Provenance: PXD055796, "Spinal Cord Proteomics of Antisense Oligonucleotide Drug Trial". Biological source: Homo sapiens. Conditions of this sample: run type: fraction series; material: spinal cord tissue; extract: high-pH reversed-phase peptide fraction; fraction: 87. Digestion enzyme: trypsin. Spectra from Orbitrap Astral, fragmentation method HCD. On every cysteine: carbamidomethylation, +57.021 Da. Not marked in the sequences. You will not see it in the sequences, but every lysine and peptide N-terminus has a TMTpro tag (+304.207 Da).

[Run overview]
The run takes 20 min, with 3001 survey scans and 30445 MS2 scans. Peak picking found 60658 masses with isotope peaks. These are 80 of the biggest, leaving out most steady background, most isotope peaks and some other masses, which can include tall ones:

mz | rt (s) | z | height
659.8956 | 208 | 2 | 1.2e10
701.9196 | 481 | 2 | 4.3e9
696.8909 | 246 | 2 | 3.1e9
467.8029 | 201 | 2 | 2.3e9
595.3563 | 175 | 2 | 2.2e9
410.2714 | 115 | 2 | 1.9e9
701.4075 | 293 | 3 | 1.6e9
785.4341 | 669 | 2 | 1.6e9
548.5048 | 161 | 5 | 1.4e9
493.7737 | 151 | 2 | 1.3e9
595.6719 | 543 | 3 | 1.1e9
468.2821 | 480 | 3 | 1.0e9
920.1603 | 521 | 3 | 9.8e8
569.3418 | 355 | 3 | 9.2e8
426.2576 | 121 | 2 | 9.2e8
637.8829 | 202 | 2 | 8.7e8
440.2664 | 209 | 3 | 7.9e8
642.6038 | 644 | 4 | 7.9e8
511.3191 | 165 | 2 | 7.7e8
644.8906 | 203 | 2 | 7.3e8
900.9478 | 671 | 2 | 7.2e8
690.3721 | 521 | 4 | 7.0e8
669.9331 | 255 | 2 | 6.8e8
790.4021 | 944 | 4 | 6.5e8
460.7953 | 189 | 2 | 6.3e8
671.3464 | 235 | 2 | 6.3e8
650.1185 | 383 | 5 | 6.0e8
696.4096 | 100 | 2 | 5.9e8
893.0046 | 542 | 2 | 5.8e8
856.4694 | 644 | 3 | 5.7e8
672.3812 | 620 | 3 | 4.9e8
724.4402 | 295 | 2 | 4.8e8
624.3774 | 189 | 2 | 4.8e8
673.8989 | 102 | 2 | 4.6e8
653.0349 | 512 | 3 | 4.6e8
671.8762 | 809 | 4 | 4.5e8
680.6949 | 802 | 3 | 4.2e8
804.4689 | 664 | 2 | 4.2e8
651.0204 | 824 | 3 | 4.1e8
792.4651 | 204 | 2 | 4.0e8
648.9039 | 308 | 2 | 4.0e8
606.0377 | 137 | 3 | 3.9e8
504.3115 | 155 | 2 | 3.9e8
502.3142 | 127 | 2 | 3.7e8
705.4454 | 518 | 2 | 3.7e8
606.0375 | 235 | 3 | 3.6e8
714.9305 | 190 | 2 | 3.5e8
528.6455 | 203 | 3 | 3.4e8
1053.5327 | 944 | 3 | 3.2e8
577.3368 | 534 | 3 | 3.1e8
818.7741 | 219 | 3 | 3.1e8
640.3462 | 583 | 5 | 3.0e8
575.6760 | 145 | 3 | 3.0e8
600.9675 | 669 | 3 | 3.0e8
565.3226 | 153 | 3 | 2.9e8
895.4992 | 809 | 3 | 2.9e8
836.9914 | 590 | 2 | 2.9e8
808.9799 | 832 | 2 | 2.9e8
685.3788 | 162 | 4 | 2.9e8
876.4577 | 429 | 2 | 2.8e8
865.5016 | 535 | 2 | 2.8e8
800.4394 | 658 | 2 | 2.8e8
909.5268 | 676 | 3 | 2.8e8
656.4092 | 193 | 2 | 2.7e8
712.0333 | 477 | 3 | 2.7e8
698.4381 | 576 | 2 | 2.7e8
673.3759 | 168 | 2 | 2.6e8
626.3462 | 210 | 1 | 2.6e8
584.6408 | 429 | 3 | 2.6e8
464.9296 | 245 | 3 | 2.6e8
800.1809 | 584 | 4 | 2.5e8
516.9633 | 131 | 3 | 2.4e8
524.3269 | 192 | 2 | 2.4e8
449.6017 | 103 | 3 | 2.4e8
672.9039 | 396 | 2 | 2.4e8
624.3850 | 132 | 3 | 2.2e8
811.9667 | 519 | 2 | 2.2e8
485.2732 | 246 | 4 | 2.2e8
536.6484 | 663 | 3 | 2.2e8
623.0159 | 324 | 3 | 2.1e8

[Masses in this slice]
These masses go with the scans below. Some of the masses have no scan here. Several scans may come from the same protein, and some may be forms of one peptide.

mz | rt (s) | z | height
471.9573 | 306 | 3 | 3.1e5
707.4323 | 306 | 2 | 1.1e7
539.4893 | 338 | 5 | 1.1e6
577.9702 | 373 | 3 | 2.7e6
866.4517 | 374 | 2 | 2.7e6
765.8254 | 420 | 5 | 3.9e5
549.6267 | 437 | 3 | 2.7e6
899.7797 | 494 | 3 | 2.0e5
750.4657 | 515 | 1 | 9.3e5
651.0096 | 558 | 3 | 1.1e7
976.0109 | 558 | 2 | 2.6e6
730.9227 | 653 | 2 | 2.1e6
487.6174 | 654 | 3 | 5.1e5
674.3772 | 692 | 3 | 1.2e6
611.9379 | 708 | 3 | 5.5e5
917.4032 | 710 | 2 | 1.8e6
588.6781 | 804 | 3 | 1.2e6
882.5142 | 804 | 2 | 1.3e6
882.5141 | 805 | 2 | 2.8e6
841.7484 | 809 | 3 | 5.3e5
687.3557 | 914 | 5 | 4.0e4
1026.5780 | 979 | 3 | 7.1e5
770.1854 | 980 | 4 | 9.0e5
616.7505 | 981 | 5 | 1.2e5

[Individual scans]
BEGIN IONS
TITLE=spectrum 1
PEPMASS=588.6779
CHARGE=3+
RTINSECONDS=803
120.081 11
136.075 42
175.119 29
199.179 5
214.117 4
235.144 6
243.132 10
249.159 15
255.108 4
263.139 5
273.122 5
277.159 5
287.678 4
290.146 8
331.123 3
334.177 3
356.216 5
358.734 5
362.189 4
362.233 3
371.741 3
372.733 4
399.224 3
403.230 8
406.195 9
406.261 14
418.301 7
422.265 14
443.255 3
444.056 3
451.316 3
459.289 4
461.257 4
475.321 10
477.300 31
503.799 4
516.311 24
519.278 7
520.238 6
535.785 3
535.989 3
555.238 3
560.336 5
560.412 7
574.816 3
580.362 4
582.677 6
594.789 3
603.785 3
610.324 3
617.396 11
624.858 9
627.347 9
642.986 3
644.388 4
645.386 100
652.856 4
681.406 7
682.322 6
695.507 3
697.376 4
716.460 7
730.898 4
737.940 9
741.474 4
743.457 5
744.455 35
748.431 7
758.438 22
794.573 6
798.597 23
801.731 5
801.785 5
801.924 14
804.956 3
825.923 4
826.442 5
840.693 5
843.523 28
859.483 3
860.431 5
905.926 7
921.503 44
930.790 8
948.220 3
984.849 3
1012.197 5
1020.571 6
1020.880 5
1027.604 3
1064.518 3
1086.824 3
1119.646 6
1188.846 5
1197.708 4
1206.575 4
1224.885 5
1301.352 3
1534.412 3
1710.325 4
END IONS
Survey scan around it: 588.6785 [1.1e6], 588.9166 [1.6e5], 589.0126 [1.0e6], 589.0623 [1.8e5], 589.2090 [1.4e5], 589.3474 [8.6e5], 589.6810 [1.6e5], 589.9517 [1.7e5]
Candidate: TAPAVVYIEILDR
Estimated confidence: 99%
Not ruled out: none found
Assigned peaks: 136.075 Imm-Y | 175.119 y1 | 235.144 internal VY-CO | 243.132 internal IE | 263.139 internal VY | 273.122 y2-NH3 | 290.146 y2 | 356.216 internal IEI | 403.230 y3 | 406.195 internal YIE | 406.261 b1 | 459.289 b2-H2O | 461.257 y7++ | 477.300 b2 | 516.311 y4 | 519.278 internal YIEI | 582.677 prec-H2O+++ | 617.396 a4 | 627.347 y5-H2O | 645.386 b4 | 716.460 a5 | 744.455 b5 | 758.438 y6 | 843.523 b6 | 921.503 y7 | 1020.571 y8 | 1119.646 y9

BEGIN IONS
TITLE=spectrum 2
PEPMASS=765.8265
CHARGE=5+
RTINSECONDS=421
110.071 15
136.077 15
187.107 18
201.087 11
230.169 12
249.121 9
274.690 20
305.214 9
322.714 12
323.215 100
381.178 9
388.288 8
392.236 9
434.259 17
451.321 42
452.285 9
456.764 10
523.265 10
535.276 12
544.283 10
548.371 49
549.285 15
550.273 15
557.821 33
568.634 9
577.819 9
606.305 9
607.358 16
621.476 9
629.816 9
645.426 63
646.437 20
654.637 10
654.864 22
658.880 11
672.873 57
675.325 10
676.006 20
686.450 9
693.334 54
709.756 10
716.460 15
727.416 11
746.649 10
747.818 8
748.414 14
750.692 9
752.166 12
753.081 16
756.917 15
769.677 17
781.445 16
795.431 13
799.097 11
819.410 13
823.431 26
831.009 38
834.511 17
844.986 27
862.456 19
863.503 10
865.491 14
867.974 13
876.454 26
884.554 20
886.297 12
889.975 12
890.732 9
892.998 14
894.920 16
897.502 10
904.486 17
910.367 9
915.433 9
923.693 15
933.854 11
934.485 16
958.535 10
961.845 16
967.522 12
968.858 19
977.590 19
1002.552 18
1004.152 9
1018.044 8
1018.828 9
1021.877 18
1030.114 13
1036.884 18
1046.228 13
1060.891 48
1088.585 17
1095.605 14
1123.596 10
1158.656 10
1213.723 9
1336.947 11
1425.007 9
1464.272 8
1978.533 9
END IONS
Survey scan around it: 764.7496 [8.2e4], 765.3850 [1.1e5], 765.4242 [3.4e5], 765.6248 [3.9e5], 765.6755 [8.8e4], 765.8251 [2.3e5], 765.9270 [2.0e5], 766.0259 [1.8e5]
Candidate: EDGSLQGPIGNQHIYQPVGKPDPAAPPK isolated at M+2
Estimated confidence: 90%
Not ruled out: none found
Assigned peaks: 110.071 Imm-H | 136.077 Imm-Y | 274.690 y2++ | 305.214 intact tag | 323.215 y3++ | 381.178 internal PDPA | 434.259 b1 | 451.321 y1 | 548.371 y2 | 549.285 b2 | 606.305 b3 | 645.426 y3 | 675.325 b4-H2O | 686.450 internal PVGK | 693.334 b4 | 716.460 y4 | 819.410 b13++ | 834.511 y11-NH3++ | 884.554 y6 | 934.485 b6

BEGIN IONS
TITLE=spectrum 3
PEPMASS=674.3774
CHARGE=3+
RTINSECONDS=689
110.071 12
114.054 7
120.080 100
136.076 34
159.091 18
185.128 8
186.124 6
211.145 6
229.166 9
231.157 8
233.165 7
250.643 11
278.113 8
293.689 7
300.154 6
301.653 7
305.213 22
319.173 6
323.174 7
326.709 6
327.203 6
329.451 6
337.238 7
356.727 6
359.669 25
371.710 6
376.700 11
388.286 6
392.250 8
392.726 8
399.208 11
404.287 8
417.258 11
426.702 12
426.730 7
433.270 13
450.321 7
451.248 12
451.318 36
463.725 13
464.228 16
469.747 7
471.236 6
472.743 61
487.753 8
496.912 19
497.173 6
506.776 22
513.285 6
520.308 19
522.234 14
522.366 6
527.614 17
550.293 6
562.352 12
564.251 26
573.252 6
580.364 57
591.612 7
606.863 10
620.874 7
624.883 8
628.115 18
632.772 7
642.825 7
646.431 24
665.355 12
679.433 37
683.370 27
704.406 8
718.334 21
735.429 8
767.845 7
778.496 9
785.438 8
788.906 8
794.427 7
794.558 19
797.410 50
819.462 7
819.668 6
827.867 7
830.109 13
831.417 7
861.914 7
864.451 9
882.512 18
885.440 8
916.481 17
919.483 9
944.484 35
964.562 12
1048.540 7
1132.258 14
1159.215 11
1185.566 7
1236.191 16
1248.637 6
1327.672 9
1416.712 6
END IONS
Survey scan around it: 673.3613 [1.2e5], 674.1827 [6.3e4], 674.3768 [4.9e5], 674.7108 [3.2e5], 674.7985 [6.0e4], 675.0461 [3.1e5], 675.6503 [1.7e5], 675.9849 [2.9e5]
Candidate: SQYNFIADVVEK
Estimated confidence: 99%
Not ruled out: none found
Assigned peaks: 120.080 Imm-F | 136.076 Imm-Y | 300.154 internal IAD | 305.213 intact tag | 392.250 b1 | 451.318 y1 | 520.308 b2 | 562.352 y2-H2O | 580.364 y2 | 665.355 b3-H2O | 679.433 y3 | 683.370 b3 | 778.496 y4 | 797.410 b4 | 916.481 a5 | 944.484 b5 | 964.562 y6

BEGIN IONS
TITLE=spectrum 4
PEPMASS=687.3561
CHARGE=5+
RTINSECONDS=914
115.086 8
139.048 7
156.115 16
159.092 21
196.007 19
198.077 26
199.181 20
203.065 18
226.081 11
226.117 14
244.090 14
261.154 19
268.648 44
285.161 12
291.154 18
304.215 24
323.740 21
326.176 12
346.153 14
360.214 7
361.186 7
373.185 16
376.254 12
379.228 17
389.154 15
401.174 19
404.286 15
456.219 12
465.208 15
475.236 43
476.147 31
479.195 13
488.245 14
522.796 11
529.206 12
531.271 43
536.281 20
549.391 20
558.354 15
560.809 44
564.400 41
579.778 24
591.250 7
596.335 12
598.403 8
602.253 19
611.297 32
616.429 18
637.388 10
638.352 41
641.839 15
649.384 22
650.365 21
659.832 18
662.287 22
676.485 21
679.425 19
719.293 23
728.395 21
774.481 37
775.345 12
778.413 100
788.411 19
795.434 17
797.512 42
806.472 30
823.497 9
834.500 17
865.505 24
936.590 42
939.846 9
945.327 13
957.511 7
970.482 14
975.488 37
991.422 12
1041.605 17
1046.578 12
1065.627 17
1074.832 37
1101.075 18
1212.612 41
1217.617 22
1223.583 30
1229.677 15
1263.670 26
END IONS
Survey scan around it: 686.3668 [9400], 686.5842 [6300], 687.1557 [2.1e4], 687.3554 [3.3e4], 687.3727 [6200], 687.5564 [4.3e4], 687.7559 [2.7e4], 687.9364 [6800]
Candidate: ACIENGASCIDISGEPQFLELMQLK isolated at M+1
Estimated confidence: 90%
Not ruled out: none found
Assigned peaks: 376.254 b1 | 536.281 b2 | 564.400 y2 | 778.413 b4 | 806.472 y4-NH3 | 823.497 y4 | 936.590 y5 | 1065.627 y6

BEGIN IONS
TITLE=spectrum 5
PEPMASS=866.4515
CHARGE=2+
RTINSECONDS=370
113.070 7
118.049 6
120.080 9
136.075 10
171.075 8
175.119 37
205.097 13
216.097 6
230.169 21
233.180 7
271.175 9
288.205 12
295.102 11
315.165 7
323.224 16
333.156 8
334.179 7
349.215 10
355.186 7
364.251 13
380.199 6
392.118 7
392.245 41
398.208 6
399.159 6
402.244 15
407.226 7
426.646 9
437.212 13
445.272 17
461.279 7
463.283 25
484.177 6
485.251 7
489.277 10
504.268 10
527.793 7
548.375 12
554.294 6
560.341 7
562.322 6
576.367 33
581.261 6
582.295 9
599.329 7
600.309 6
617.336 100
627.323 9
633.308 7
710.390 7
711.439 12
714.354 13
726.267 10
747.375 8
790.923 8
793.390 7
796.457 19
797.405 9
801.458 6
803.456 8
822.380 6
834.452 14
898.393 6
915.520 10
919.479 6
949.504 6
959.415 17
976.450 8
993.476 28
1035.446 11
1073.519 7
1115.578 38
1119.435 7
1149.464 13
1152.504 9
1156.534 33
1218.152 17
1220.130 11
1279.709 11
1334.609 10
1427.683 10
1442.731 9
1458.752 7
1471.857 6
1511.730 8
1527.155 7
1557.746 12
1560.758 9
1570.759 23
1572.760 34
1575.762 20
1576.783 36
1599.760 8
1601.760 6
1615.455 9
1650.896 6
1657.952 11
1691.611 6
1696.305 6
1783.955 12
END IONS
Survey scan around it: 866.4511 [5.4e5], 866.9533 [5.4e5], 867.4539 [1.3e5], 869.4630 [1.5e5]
Candidate: SAIYGFGDQSNLR
Estimated confidence: 99%
Not ruled out: none found
Assigned peaks: 120.080 Imm-F | 136.075 Imm-Y | 175.119 y1 | 205.097 internal GF | 216.097 internal QS | 271.175 y2-NH3 | 288.205 y2 | 315.165 internal SNL | 364.251 a1 | 392.245 b1 | 402.244 y3 | 445.272 b2-H2O | 463.283 b2 | 489.277 y4 | 548.375 a3 | 576.367 b3 | 599.329 y5-H2O | 600.309 y5-NH3 | 617.336 y5 | 714.354 y6-H2O | 796.457 b5 | 976.450 y9-NH3 | 993.476 y9 | 1115.578 b8 | 1156.534 y10 | 1427.683 b11-NH3

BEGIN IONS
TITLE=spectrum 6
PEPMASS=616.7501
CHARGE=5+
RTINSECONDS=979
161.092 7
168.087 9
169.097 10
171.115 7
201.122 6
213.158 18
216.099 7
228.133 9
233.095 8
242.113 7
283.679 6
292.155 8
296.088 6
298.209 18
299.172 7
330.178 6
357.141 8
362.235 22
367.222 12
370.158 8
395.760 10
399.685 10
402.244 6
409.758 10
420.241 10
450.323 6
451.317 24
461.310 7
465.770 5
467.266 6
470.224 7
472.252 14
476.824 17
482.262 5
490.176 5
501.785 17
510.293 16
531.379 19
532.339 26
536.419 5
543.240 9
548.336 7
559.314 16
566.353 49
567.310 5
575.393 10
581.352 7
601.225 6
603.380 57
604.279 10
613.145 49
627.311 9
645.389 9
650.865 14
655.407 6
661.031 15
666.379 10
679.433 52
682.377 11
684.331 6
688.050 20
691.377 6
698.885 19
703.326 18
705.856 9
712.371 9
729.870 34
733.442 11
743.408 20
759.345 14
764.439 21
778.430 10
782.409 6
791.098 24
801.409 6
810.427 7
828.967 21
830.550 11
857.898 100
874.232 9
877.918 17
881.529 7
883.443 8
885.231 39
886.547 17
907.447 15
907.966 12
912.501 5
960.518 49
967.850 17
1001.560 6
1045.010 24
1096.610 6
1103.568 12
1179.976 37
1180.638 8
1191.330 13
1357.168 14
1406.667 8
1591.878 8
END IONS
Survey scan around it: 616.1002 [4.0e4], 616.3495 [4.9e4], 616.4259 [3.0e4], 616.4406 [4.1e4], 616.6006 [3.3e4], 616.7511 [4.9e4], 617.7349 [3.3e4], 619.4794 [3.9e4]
Candidate: GVAALTSDPAVQAIVLDTASDVLDK isolated at M+2
Estimated confidence: 90%
Not ruled out: none found
Assigned peaks: 283.679 y2++ | 362.235 b1 | 451.317 y1 | 461.310 b2 | 482.262 y6-NH3++ | 532.339 b3 | 548.336 y2-H2O | 566.353 y2 | 603.380 b4 | 679.433 y3 | 682.377 y10-NH3++ | 886.547 b7-H2O | 1001.560 b8-H2O

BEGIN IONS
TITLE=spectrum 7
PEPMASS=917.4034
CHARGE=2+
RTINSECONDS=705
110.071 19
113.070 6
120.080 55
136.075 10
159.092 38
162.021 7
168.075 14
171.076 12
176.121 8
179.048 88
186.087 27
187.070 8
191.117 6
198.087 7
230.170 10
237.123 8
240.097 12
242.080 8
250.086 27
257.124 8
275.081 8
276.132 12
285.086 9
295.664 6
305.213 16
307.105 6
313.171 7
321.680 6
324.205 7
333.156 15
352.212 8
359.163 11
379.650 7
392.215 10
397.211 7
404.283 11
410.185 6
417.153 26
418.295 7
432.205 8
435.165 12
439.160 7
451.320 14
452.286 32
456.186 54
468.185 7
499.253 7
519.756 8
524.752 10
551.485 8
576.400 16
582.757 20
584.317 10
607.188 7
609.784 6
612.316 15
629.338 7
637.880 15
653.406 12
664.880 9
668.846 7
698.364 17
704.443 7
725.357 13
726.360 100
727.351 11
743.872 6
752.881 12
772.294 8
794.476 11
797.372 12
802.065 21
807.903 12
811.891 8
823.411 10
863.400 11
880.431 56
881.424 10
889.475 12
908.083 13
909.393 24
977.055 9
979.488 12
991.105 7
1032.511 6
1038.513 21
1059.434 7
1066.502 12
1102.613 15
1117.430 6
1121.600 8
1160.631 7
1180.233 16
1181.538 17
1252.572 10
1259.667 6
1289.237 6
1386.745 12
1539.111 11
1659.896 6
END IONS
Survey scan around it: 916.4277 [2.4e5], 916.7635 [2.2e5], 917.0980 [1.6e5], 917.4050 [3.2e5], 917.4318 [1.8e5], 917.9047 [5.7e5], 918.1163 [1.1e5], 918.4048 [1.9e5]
Candidate: FCNPGWDAFQGAC
Estimated confidence: 99%
Not ruled out: none found
Assigned peaks: 120.080 Imm-F | 159.092 Imm-W | 179.048 y1 | 250.086 y2 | 257.124 internal QGA | 305.213 intact tag | 307.105 y3 | 333.156 internal FQG | 417.153 y4-H2O | 435.165 y4 | 452.286 b1 | 456.186 internal PGWD | 584.317 a2 | 612.316 b2 | 698.364 a3 | 726.360 b3 | 823.411 b4 | 863.400 b5-NH3 | 880.431 b5 | 1038.513 a6 | 1066.502 b6 | 1181.538 b7 | 1252.572 b8

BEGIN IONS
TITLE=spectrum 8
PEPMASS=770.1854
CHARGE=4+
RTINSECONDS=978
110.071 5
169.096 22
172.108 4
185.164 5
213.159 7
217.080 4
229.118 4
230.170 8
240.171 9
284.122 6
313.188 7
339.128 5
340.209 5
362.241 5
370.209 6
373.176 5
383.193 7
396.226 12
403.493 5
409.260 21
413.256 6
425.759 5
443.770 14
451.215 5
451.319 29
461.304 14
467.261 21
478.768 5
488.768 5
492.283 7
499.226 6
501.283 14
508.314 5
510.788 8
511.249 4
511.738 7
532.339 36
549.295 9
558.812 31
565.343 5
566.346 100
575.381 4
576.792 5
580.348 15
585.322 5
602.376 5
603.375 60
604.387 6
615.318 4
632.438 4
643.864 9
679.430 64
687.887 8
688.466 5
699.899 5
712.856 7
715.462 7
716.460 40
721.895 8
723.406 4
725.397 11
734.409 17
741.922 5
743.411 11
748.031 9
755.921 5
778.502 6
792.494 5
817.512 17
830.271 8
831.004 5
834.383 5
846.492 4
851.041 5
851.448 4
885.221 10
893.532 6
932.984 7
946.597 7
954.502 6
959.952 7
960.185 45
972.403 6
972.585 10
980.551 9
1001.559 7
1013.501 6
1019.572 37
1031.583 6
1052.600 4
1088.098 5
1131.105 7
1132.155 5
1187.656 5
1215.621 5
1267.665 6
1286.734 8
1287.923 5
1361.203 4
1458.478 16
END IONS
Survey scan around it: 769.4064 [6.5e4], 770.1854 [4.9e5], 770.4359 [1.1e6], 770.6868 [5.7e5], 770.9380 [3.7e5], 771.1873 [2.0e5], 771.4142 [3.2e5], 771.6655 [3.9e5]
Candidate: GVAALTSDPAVQAIVLDTASDVLDK
Estimated confidence: 99%
Not ruled out: none found
Assigned peaks: 169.096 internal PA | 185.164 internal IV-CO | 213.159 internal IV | 217.080 internal DT | 229.118 internal LD | 284.122 internal DPA | 313.188 internal QAI | 362.241 b1 | 370.209 internal AVQA | 383.193 internal DPAV | 396.226 internal PAVQ | 451.319 y1 | 461.304 b2 | 467.261 internal PAVQA | 532.339 b3 | 566.346 y2 | 575.381 a4 | 580.348 internal PAVQAI | 603.375 b4 | 679.430 y3 | 688.466 a5 | 716.460 b5 | 778.502 y4 | 817.512 b6 | 893.532 y5 | 980.551 y6 | 1001.559 b8-H2O | 1019.572 b8 | 1131.105 y19++ | 1187.656 b10 | 1267.665 y9 | 1286.734 b11

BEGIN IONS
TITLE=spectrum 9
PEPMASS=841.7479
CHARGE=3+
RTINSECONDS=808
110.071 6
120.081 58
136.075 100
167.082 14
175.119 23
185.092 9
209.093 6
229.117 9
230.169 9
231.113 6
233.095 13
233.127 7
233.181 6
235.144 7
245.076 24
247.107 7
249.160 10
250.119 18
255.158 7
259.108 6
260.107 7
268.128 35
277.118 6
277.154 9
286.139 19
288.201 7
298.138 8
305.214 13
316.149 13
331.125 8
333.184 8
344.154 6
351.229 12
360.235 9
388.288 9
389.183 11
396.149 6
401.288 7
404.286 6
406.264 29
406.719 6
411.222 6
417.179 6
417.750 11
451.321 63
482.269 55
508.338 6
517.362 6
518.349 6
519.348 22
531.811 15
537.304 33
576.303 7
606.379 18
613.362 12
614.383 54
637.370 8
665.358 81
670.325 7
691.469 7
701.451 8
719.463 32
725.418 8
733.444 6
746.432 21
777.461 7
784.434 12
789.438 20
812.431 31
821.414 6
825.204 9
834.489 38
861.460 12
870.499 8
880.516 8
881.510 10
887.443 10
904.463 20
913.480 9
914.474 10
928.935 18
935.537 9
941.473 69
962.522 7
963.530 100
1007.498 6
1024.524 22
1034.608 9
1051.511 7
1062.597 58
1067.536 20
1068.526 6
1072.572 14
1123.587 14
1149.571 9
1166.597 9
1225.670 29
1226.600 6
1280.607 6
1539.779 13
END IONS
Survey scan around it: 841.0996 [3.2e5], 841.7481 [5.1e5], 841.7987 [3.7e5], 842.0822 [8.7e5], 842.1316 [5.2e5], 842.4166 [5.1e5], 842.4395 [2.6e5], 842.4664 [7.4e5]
Candidate: TMQFEPSTMVYDACR[Deamidated]IIR
Estimated confidence: 90%
Not ruled out: none found
Assigned peaks: 120.081 Imm-F | 136.075 Imm-Y | 175.119 y1 | 268.128 internal PST-H2O | 286.139 internal PST | 288.201 y2 | 305.214 intact tag | 401.288 y3 | 406.264 b1 | 417.179 internal PSTM | 537.304 b2 | 637.370 a3 | 665.358 b3 | 784.434 a4 | 789.438 y6 | 812.431 b4 | 887.443 y7-NH3 | 904.463 y7 | 913.480 a5 | 941.473 b5 | 1067.536 y8 | 1149.571 y9-NH3 | 1166.597 y9 | 1226.600 b8 | 1280.607 y10-NH3

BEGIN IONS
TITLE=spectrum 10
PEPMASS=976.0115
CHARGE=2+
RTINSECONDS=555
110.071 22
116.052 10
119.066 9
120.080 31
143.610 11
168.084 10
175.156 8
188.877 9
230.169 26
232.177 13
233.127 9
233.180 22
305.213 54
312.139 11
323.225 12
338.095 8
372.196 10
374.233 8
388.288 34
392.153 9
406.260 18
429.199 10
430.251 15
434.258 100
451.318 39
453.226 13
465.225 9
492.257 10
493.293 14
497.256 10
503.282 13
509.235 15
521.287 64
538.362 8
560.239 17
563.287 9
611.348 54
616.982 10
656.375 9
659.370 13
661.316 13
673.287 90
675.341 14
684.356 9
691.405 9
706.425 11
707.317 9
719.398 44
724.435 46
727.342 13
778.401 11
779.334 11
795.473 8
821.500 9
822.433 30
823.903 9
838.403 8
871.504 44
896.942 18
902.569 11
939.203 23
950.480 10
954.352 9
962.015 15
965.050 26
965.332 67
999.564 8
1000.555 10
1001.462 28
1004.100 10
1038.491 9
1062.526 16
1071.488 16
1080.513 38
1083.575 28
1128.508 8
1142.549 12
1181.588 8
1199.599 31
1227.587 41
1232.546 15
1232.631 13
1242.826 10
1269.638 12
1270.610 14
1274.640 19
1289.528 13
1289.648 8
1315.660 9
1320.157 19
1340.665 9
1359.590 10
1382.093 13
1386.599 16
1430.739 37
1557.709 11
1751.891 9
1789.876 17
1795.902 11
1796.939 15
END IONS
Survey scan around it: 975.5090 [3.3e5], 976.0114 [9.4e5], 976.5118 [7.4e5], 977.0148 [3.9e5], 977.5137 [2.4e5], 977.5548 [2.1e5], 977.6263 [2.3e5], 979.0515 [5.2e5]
Candidate: ESPTMTEFLCK
Estimated confidence: 99%
Not ruled out: none found
Assigned peaks: 120.080 Imm-F | 305.213 intact tag | 406.260 a1 | 434.258 b1 | 451.318 y1 | 492.257 y5-NH3++ | 493.293 a2 | 503.282 b2-H2O | 521.287 b2 | 560.239 internal PTMTE | 611.348 y2 | 706.425 y3-H2O | 719.398 b4 | 724.435 y3 | 871.504 y4 | 1000.555 y5 | 1062.526 b7-H2O | 1080.513 b7 | 1083.575 y6-H2O | 1199.599 a8 | 1227.587 b8 | 1232.631 y7 | 1315.660 y8-H2O | 1340.665 b9 | 1430.739 y9

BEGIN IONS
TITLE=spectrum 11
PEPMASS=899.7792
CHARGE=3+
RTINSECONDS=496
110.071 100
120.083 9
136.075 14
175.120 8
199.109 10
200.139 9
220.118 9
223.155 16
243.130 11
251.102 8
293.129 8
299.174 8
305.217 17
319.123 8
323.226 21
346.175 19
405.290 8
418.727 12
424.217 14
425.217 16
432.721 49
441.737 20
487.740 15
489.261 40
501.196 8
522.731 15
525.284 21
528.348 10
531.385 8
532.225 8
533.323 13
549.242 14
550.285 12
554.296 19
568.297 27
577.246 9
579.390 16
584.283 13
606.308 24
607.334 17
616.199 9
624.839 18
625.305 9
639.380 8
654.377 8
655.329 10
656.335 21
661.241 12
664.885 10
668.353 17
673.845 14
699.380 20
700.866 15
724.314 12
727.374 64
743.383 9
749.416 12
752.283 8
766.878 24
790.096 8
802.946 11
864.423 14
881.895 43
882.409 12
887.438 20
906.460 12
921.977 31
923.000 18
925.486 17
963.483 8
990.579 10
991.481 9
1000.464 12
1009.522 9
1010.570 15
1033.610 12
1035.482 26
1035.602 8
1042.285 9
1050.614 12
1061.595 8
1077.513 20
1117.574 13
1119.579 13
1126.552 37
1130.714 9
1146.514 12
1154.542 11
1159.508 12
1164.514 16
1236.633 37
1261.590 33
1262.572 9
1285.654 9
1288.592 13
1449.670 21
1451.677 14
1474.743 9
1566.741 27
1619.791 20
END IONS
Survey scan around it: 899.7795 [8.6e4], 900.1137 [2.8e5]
Candidate: MYGAHLASISTPEEQDFINNR
Estimated confidence: 99%
Not ruled out: none found
Assigned peaks: 110.071 Imm-H | 120.083 Imm-F | 136.075 Imm-Y | 175.120 y1 | 432.721 b5++ | 489.261 b6++ | 568.297 b8++ | 624.839 b9++ | 656.335 b3 | 668.353 b10++ | 699.380 a4 | 727.374 b4 | 864.423 b5 | 887.438 b14-H2O++ | 1035.482 y8 | 1117.574 b8-H2O | 1146.514 y9-H2O | 1164.514 y9 | 1261.590 y10 | 1449.670 y12

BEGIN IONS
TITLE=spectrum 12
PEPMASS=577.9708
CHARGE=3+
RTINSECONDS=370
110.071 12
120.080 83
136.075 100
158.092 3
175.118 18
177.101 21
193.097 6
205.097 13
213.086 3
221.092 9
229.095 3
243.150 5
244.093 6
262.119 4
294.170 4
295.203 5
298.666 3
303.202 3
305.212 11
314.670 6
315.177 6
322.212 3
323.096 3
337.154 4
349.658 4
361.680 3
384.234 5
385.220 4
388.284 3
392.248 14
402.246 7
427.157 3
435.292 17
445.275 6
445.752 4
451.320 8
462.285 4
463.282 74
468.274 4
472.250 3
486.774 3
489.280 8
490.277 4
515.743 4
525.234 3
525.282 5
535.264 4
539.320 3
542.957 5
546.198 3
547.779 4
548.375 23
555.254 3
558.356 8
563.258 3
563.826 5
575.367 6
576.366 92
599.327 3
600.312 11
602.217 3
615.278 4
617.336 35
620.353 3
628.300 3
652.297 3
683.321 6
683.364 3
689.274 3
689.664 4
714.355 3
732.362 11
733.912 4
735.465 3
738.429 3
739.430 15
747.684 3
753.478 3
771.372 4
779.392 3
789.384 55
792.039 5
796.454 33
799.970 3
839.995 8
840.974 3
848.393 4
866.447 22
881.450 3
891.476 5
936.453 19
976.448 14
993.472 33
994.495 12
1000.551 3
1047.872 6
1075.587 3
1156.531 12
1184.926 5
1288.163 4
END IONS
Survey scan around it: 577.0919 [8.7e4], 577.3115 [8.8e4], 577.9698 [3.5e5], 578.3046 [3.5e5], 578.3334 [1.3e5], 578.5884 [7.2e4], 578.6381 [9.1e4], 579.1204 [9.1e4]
Same neutral mass as scan 5, at another charge and at about the same time. The peaks in common include that scan's b3, b5, y1, y3, y4, y5, y9 and y10.
Candidate: SAIYGFGDQSNLR
Estimated confidence: 99%
Not ruled out: none found
Assigned peaks: 120.080 Imm-F | 136.075 Imm-Y | 158.092 y1-NH3 | 175.118 y1 | 177.101 internal GF-CO | 193.097 internal YG-CO | 205.097 internal GF | 221.092 internal YG | 244.093 internal DQ | 262.119 internal GFG | 305.212 intact tag | 384.234 y3-H2O | 385.220 y3-NH3 | 392.248 b1 | 402.246 y3 | 435.292 a2 | 445.275 b2-H2O | 463.282 b2 | 472.250 y4-NH3 | 489.280 y4 | 548.375 a3 | 558.356 b3-H2O | 576.366 b3 | 599.327 y5-H2O | 600.312 y5-NH3 | 617.336 y5 | 714.355 y6-H2O | 732.362 y6 | 739.430 b4 | 771.372 y7-H2O | 789.384 y7 | 796.454 b5 | 866.447 prec++ | 936.453 y8 | 976.448 y9-NH3 | 993.472 y9 | 1000.551 b7 | 1156.531 y10

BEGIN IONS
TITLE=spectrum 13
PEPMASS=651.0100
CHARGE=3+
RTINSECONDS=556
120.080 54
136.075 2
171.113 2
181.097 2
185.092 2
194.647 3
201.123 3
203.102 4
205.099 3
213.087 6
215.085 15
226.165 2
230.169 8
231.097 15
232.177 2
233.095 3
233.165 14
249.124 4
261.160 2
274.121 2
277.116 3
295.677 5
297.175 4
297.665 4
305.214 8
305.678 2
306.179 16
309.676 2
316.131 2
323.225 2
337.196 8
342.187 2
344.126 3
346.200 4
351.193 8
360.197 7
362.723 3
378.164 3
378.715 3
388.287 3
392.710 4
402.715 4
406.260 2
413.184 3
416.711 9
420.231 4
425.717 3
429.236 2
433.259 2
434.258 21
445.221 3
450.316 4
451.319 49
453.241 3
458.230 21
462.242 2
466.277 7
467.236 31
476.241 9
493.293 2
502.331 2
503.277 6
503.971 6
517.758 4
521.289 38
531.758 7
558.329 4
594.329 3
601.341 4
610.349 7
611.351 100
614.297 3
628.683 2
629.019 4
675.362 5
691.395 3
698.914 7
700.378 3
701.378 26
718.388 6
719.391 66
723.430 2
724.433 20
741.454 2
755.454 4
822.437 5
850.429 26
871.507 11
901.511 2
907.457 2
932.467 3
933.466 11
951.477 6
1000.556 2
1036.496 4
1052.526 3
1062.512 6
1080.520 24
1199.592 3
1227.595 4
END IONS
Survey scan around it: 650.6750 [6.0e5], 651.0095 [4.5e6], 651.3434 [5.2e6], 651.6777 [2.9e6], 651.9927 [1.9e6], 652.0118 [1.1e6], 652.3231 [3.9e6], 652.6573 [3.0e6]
Same neutral mass as scan 10, at another charge and at about the same time. Recurring here: scan 10's b4, b7, b8, y1, y2, y3, y4 and y5.
Candidate: ESPTMTEFLCK
Estimated confidence: 99%
Not ruled out: none found
Assigned peaks: 120.080 Imm-F | 185.092 internal SP | 203.102 internal TE-CO | 205.099 internal TM-CO | 213.087 internal TE-H2O | 215.085 internal TM-H2O | 226.165 y1++ | 231.097 internal TE | 233.095 internal TM | 233.165 internal FL-CO | 249.124 internal EF-CO | 261.160 internal FL | 274.121 internal LC | 277.116 internal EF | 297.665 y2-NH3++ | 305.214 intact tag | 306.179 y2++ | 362.723 y3++ | 378.164 internal TEF | 406.260 a1 | 434.258 b1 | 451.319 y1 | 493.293 a2 | 503.277 b2-H2O | 521.289 b2 | 594.329 y2-NH3 | 611.351 y2 | 691.395 a4 | 701.378 b4-H2O | 719.391 b4 | 724.433 y3 | 822.437 a5 | 850.429 b5 | 871.507 y4 | 933.466 b6-H2O | 951.477 b6 | 1000.556 y5 | 1052.526 a7 | 1062.512 b7-H2O | 1080.520 b7 | 1199.592 a8 | 1227.595 b8

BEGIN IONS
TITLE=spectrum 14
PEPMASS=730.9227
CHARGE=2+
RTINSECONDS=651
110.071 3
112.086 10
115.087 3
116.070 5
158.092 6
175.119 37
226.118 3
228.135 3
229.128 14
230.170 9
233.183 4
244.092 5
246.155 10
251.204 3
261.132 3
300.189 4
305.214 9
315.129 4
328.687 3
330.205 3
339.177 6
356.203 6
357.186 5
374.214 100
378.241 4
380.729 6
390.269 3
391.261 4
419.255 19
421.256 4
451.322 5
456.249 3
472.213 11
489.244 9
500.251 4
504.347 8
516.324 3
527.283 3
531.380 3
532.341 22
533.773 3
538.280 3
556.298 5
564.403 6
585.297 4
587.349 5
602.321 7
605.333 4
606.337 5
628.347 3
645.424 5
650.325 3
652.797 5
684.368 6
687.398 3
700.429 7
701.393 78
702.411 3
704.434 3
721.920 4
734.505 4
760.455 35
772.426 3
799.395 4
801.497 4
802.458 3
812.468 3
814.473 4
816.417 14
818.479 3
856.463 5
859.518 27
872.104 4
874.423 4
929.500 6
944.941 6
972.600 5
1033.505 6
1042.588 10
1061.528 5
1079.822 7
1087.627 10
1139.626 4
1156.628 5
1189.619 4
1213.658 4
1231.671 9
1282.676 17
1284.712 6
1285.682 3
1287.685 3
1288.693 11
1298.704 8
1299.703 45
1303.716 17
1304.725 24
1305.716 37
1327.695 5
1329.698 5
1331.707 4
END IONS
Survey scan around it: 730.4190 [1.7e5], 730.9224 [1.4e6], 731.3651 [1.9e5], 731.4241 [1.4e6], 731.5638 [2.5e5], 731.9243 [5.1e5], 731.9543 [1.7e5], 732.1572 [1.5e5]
Candidate: NLLDVIDQAR
Estimated confidence: 99%
Not ruled out: none found
Assigned peaks: 112.086 Imm-R-NH3 | 158.092 y1-NH3 | 175.119 y1 | 229.128 y2-NH3 | 244.092 internal DQ | 246.155 y2 | 305.214 intact tag | 315.129 internal DQA | 356.203 y3-H2O | 357.186 y3-NH3 | 374.214 y3 | 391.261 a1 | 419.255 b1 | 456.249 y8-H2O++ | 472.213 y4-NH3 | 489.244 y4 | 504.347 a2 | 532.341 b2 | 585.297 y5-NH3 | 602.321 y5 | 645.424 b3 | 684.368 y6-NH3 | 701.393 y6 | 721.920 prec-H2O++ | 760.455 b4 | 799.395 y7-NH3 | 816.417 y7 | 859.518 b5 | 929.500 y8 | 972.600 b6 | 1042.588 y9 | 1087.627 b7

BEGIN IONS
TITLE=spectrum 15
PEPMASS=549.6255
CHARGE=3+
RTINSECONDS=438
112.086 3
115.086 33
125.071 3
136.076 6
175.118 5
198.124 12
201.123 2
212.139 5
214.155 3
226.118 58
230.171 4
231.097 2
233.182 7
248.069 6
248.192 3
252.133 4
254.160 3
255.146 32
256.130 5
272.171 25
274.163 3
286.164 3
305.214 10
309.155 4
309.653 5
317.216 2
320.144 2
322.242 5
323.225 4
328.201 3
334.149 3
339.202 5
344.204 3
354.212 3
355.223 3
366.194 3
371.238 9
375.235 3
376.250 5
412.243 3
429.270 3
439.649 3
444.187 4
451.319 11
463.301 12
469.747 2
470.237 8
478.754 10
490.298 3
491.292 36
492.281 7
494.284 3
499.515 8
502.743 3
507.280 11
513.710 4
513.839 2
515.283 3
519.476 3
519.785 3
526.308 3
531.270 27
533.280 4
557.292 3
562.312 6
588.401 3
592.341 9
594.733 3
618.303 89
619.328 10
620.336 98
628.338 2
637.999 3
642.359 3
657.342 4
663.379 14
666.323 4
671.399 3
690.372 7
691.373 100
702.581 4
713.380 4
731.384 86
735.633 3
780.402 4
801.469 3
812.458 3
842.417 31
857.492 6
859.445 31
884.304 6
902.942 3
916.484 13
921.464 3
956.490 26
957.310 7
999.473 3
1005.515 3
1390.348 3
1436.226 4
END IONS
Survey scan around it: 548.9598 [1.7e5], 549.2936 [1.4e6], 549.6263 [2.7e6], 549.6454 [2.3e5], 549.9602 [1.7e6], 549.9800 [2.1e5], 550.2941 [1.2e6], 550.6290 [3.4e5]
Candidate: WEAPQISCVPR
Estimated confidence: 99%
Not ruled out: none found
Assigned peaks: 112.086 Imm-R-NH3 | 175.118 y1 | 198.124 internal PQ-CO | 201.123 internal IS | 226.118 internal PQ | 248.069 internal SC | 254.160 y2-H2O | 255.146 y2-NH3 | 272.171 y2 | 305.214 intact tag | 309.653 y5++ | 339.202 internal PQI | 354.212 y3-NH3 | 366.194 y6++ | 371.238 y3 | 444.187 internal SCVP | 463.301 a1 | 469.747 y8-H2O++ | 470.237 y8-NH3++ | 478.754 y8++ | 491.292 b1 | 531.270 y4 | 592.341 a2 | 618.303 y5 | 620.336 b2 | 663.379 a3 | 691.373 b3 | 713.380 y6-H2O | 731.384 y6 | 842.417 y7-NH3 | 859.445 y7 | 916.484 b5 | 956.490 y8

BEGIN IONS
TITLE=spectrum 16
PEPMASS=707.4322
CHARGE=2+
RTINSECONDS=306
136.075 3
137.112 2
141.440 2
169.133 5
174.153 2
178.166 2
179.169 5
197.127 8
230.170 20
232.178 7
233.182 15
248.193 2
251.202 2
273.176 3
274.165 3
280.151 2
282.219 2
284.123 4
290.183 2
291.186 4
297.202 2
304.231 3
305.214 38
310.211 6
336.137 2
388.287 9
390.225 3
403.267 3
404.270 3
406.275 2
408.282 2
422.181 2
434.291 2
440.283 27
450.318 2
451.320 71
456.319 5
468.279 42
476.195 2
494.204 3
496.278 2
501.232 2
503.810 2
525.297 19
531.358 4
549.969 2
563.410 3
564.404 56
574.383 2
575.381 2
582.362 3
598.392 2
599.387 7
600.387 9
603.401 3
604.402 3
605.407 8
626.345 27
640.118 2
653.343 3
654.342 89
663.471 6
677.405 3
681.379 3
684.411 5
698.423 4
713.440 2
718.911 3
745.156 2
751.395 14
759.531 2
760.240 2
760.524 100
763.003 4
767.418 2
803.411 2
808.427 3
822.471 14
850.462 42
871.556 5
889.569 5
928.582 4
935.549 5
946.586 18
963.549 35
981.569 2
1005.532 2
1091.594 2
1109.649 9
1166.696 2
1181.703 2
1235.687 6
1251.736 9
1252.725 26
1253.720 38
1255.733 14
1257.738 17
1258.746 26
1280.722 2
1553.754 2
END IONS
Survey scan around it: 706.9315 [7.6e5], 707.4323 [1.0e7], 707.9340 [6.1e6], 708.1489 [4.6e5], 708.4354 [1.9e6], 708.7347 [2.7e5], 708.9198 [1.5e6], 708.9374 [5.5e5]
Candidate: YGEPVIK
Estimated confidence: 99%
Not ruled out: none found
Assigned peaks: 136.075 Imm-Y | 169.133 internal PV-CO | 197.127 internal PV | 284.123 internal GEP | 305.214 intact tag | 310.211 internal PVI | 434.291 y1-NH3 | 440.283 a1 | 451.320 y1 | 468.279 b1 | 525.297 b2 | 564.404 y2 | 626.345 a3 | 654.342 b3 | 663.471 y3 | 698.423 prec-H2O++ | 751.395 b4 | 760.524 y4 | 822.471 a5 | 850.462 b5 | 871.556 y5-H2O | 889.569 y5 | 928.582 y6-H2O | 935.549 a6 | 946.586 y6 | 963.549 b6

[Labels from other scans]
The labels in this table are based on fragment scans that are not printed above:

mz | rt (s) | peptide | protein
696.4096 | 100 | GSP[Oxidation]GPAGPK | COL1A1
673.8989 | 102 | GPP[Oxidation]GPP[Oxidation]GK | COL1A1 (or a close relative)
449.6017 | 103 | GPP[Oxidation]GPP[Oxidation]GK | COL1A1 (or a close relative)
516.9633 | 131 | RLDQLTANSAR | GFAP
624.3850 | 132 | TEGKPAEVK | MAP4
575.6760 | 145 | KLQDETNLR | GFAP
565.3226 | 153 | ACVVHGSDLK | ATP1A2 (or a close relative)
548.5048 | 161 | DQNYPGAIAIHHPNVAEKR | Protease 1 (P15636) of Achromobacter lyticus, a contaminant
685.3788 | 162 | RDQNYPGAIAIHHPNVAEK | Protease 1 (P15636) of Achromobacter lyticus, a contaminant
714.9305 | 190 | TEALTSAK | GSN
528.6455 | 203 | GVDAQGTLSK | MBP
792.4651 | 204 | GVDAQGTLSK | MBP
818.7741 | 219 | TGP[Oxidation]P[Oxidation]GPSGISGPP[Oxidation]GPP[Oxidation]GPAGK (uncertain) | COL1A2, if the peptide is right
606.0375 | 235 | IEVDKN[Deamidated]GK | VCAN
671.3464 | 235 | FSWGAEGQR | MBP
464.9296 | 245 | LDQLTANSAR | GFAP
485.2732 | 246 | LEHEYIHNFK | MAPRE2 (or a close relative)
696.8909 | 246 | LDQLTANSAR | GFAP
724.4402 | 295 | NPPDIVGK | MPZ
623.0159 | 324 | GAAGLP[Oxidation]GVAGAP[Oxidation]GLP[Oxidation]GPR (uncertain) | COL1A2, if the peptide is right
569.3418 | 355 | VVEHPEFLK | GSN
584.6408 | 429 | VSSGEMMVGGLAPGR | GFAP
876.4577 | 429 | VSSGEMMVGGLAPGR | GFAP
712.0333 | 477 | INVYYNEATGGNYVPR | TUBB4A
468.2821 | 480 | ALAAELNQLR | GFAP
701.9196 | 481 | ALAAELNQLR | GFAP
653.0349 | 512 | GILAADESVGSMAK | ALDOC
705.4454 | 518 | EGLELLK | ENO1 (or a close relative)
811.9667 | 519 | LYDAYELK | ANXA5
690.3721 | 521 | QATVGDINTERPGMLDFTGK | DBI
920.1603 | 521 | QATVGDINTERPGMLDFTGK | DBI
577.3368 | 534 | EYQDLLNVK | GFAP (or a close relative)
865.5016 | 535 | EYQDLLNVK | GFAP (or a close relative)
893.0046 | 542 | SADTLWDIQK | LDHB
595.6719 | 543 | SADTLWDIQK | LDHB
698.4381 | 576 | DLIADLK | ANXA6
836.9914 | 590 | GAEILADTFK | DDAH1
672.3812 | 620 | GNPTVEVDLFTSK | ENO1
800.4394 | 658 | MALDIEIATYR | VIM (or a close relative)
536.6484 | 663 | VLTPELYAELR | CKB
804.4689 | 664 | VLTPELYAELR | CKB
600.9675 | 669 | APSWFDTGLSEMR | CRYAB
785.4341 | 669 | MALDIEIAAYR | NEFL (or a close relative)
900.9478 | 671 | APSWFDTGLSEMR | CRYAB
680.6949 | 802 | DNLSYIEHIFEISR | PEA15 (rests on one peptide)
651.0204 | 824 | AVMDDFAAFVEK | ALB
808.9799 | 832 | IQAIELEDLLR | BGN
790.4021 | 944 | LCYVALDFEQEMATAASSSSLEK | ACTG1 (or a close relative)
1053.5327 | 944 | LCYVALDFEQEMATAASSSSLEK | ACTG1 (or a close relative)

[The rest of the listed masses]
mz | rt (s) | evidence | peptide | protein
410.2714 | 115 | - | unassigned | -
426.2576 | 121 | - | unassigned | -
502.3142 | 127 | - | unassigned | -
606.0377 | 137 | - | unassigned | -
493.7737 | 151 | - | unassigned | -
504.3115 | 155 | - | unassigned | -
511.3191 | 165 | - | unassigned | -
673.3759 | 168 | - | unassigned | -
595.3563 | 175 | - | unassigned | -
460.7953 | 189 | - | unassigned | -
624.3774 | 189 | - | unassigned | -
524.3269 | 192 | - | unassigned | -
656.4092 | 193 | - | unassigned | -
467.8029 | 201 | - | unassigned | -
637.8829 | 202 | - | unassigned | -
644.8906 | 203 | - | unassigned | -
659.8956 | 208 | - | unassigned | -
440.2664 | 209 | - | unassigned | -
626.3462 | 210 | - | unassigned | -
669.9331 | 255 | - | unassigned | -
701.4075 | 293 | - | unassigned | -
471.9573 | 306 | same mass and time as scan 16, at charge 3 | YGEPVIK | SCCPDH
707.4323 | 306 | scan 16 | YGEPVIK | SCCPDH
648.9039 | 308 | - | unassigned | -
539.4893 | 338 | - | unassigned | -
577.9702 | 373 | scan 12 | SAIYGFGDQSNLR | SCCPDH
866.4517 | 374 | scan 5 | SAIYGFGDQSNLR | SCCPDH
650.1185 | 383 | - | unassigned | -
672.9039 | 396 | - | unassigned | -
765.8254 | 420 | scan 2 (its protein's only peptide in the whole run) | EDGSLQGPIGNQHIYQPVGKPDPAAPPK isolated at M+2 | PTK2 (rests on one peptide)
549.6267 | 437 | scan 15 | WEAPQISCVPR | BCAN
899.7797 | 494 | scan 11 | MYGAHLASISTPEEQDFINNR | BCAN
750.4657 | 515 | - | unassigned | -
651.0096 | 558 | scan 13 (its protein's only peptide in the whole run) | ESPTMTEFLCK | AGPAT5 (rests on one peptide)
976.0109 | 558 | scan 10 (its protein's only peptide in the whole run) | ESPTMTEFLCK | AGPAT5 (rests on one peptide)
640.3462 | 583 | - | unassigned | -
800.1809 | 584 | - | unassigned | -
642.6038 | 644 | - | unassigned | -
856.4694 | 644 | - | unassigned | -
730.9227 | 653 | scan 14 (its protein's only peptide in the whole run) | NLLDVIDQAR | PTK2 (rests on one peptide)
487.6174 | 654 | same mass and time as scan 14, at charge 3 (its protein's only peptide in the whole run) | NLLDVIDQAR | PTK2 (rests on one peptide)
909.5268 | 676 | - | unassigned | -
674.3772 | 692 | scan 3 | SQYNFIADVVEK | HTRA2
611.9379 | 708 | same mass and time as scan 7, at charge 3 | FCNPGWDAFQGAC | BCAN
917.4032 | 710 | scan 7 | FCNPGWDAFQGAC | BCAN
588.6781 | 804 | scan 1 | TAPAVVYIEILDR | HTRA2
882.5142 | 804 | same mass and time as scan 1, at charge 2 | TAPAVVYIEILDR | HTRA2
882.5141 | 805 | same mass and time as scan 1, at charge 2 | TAPAVVYIEILDR | HTRA2
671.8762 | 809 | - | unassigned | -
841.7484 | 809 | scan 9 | TMQFEPSTMVYDACR[Deamidated]IIR | TLN1
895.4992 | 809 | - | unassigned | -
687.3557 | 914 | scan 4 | ACIENGASCIDISGEPQFLELMQLK isolated at M+1 | SCCPDH
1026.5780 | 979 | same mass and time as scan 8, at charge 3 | GVAALTSDPAVQAIVLDTASDVLDK | TLN1
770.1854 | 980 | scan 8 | GVAALTSDPAVQAIVLDTASDVLDK | TLN1
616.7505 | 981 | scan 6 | GVAALTSDPAVQAIVLDTASDVLDK isolated at M+2 | TLN1

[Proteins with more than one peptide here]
- Scans 1 and 3: 2 peptides of Serine protease HTRA2, mitochondrial (HTRA2, O43464). These scans cover residues 145-169 of its 458 residues.
- Scans 2 and 14: 2 peptides of Focal adhesion kinase 1 (PTK2, Q05397). These scans cover residues 847-874 and 1033-1042 of its 1052 residues.
- Scans 4, 5, 12 and 16: 3 peptides of Saccharopine dehydrogenase-like oxidoreductase (SCCPDH, Q8NBX0). These scans cover residues 105-136 and 199-211 of its 429 residues.
- Scans 6, 8 and 9: 2 peptides of Talin-1 (TLN1, Q9Y490). These scans cover residues 16-33 and 1137-1161 of its 2541 residues.
- Scans 7, 11 and 15: 3 peptides of Brevican core protein (BCAN, Q96GW7). These scans cover residues 687-699, 718-738 and 864-874 of its 911 residues.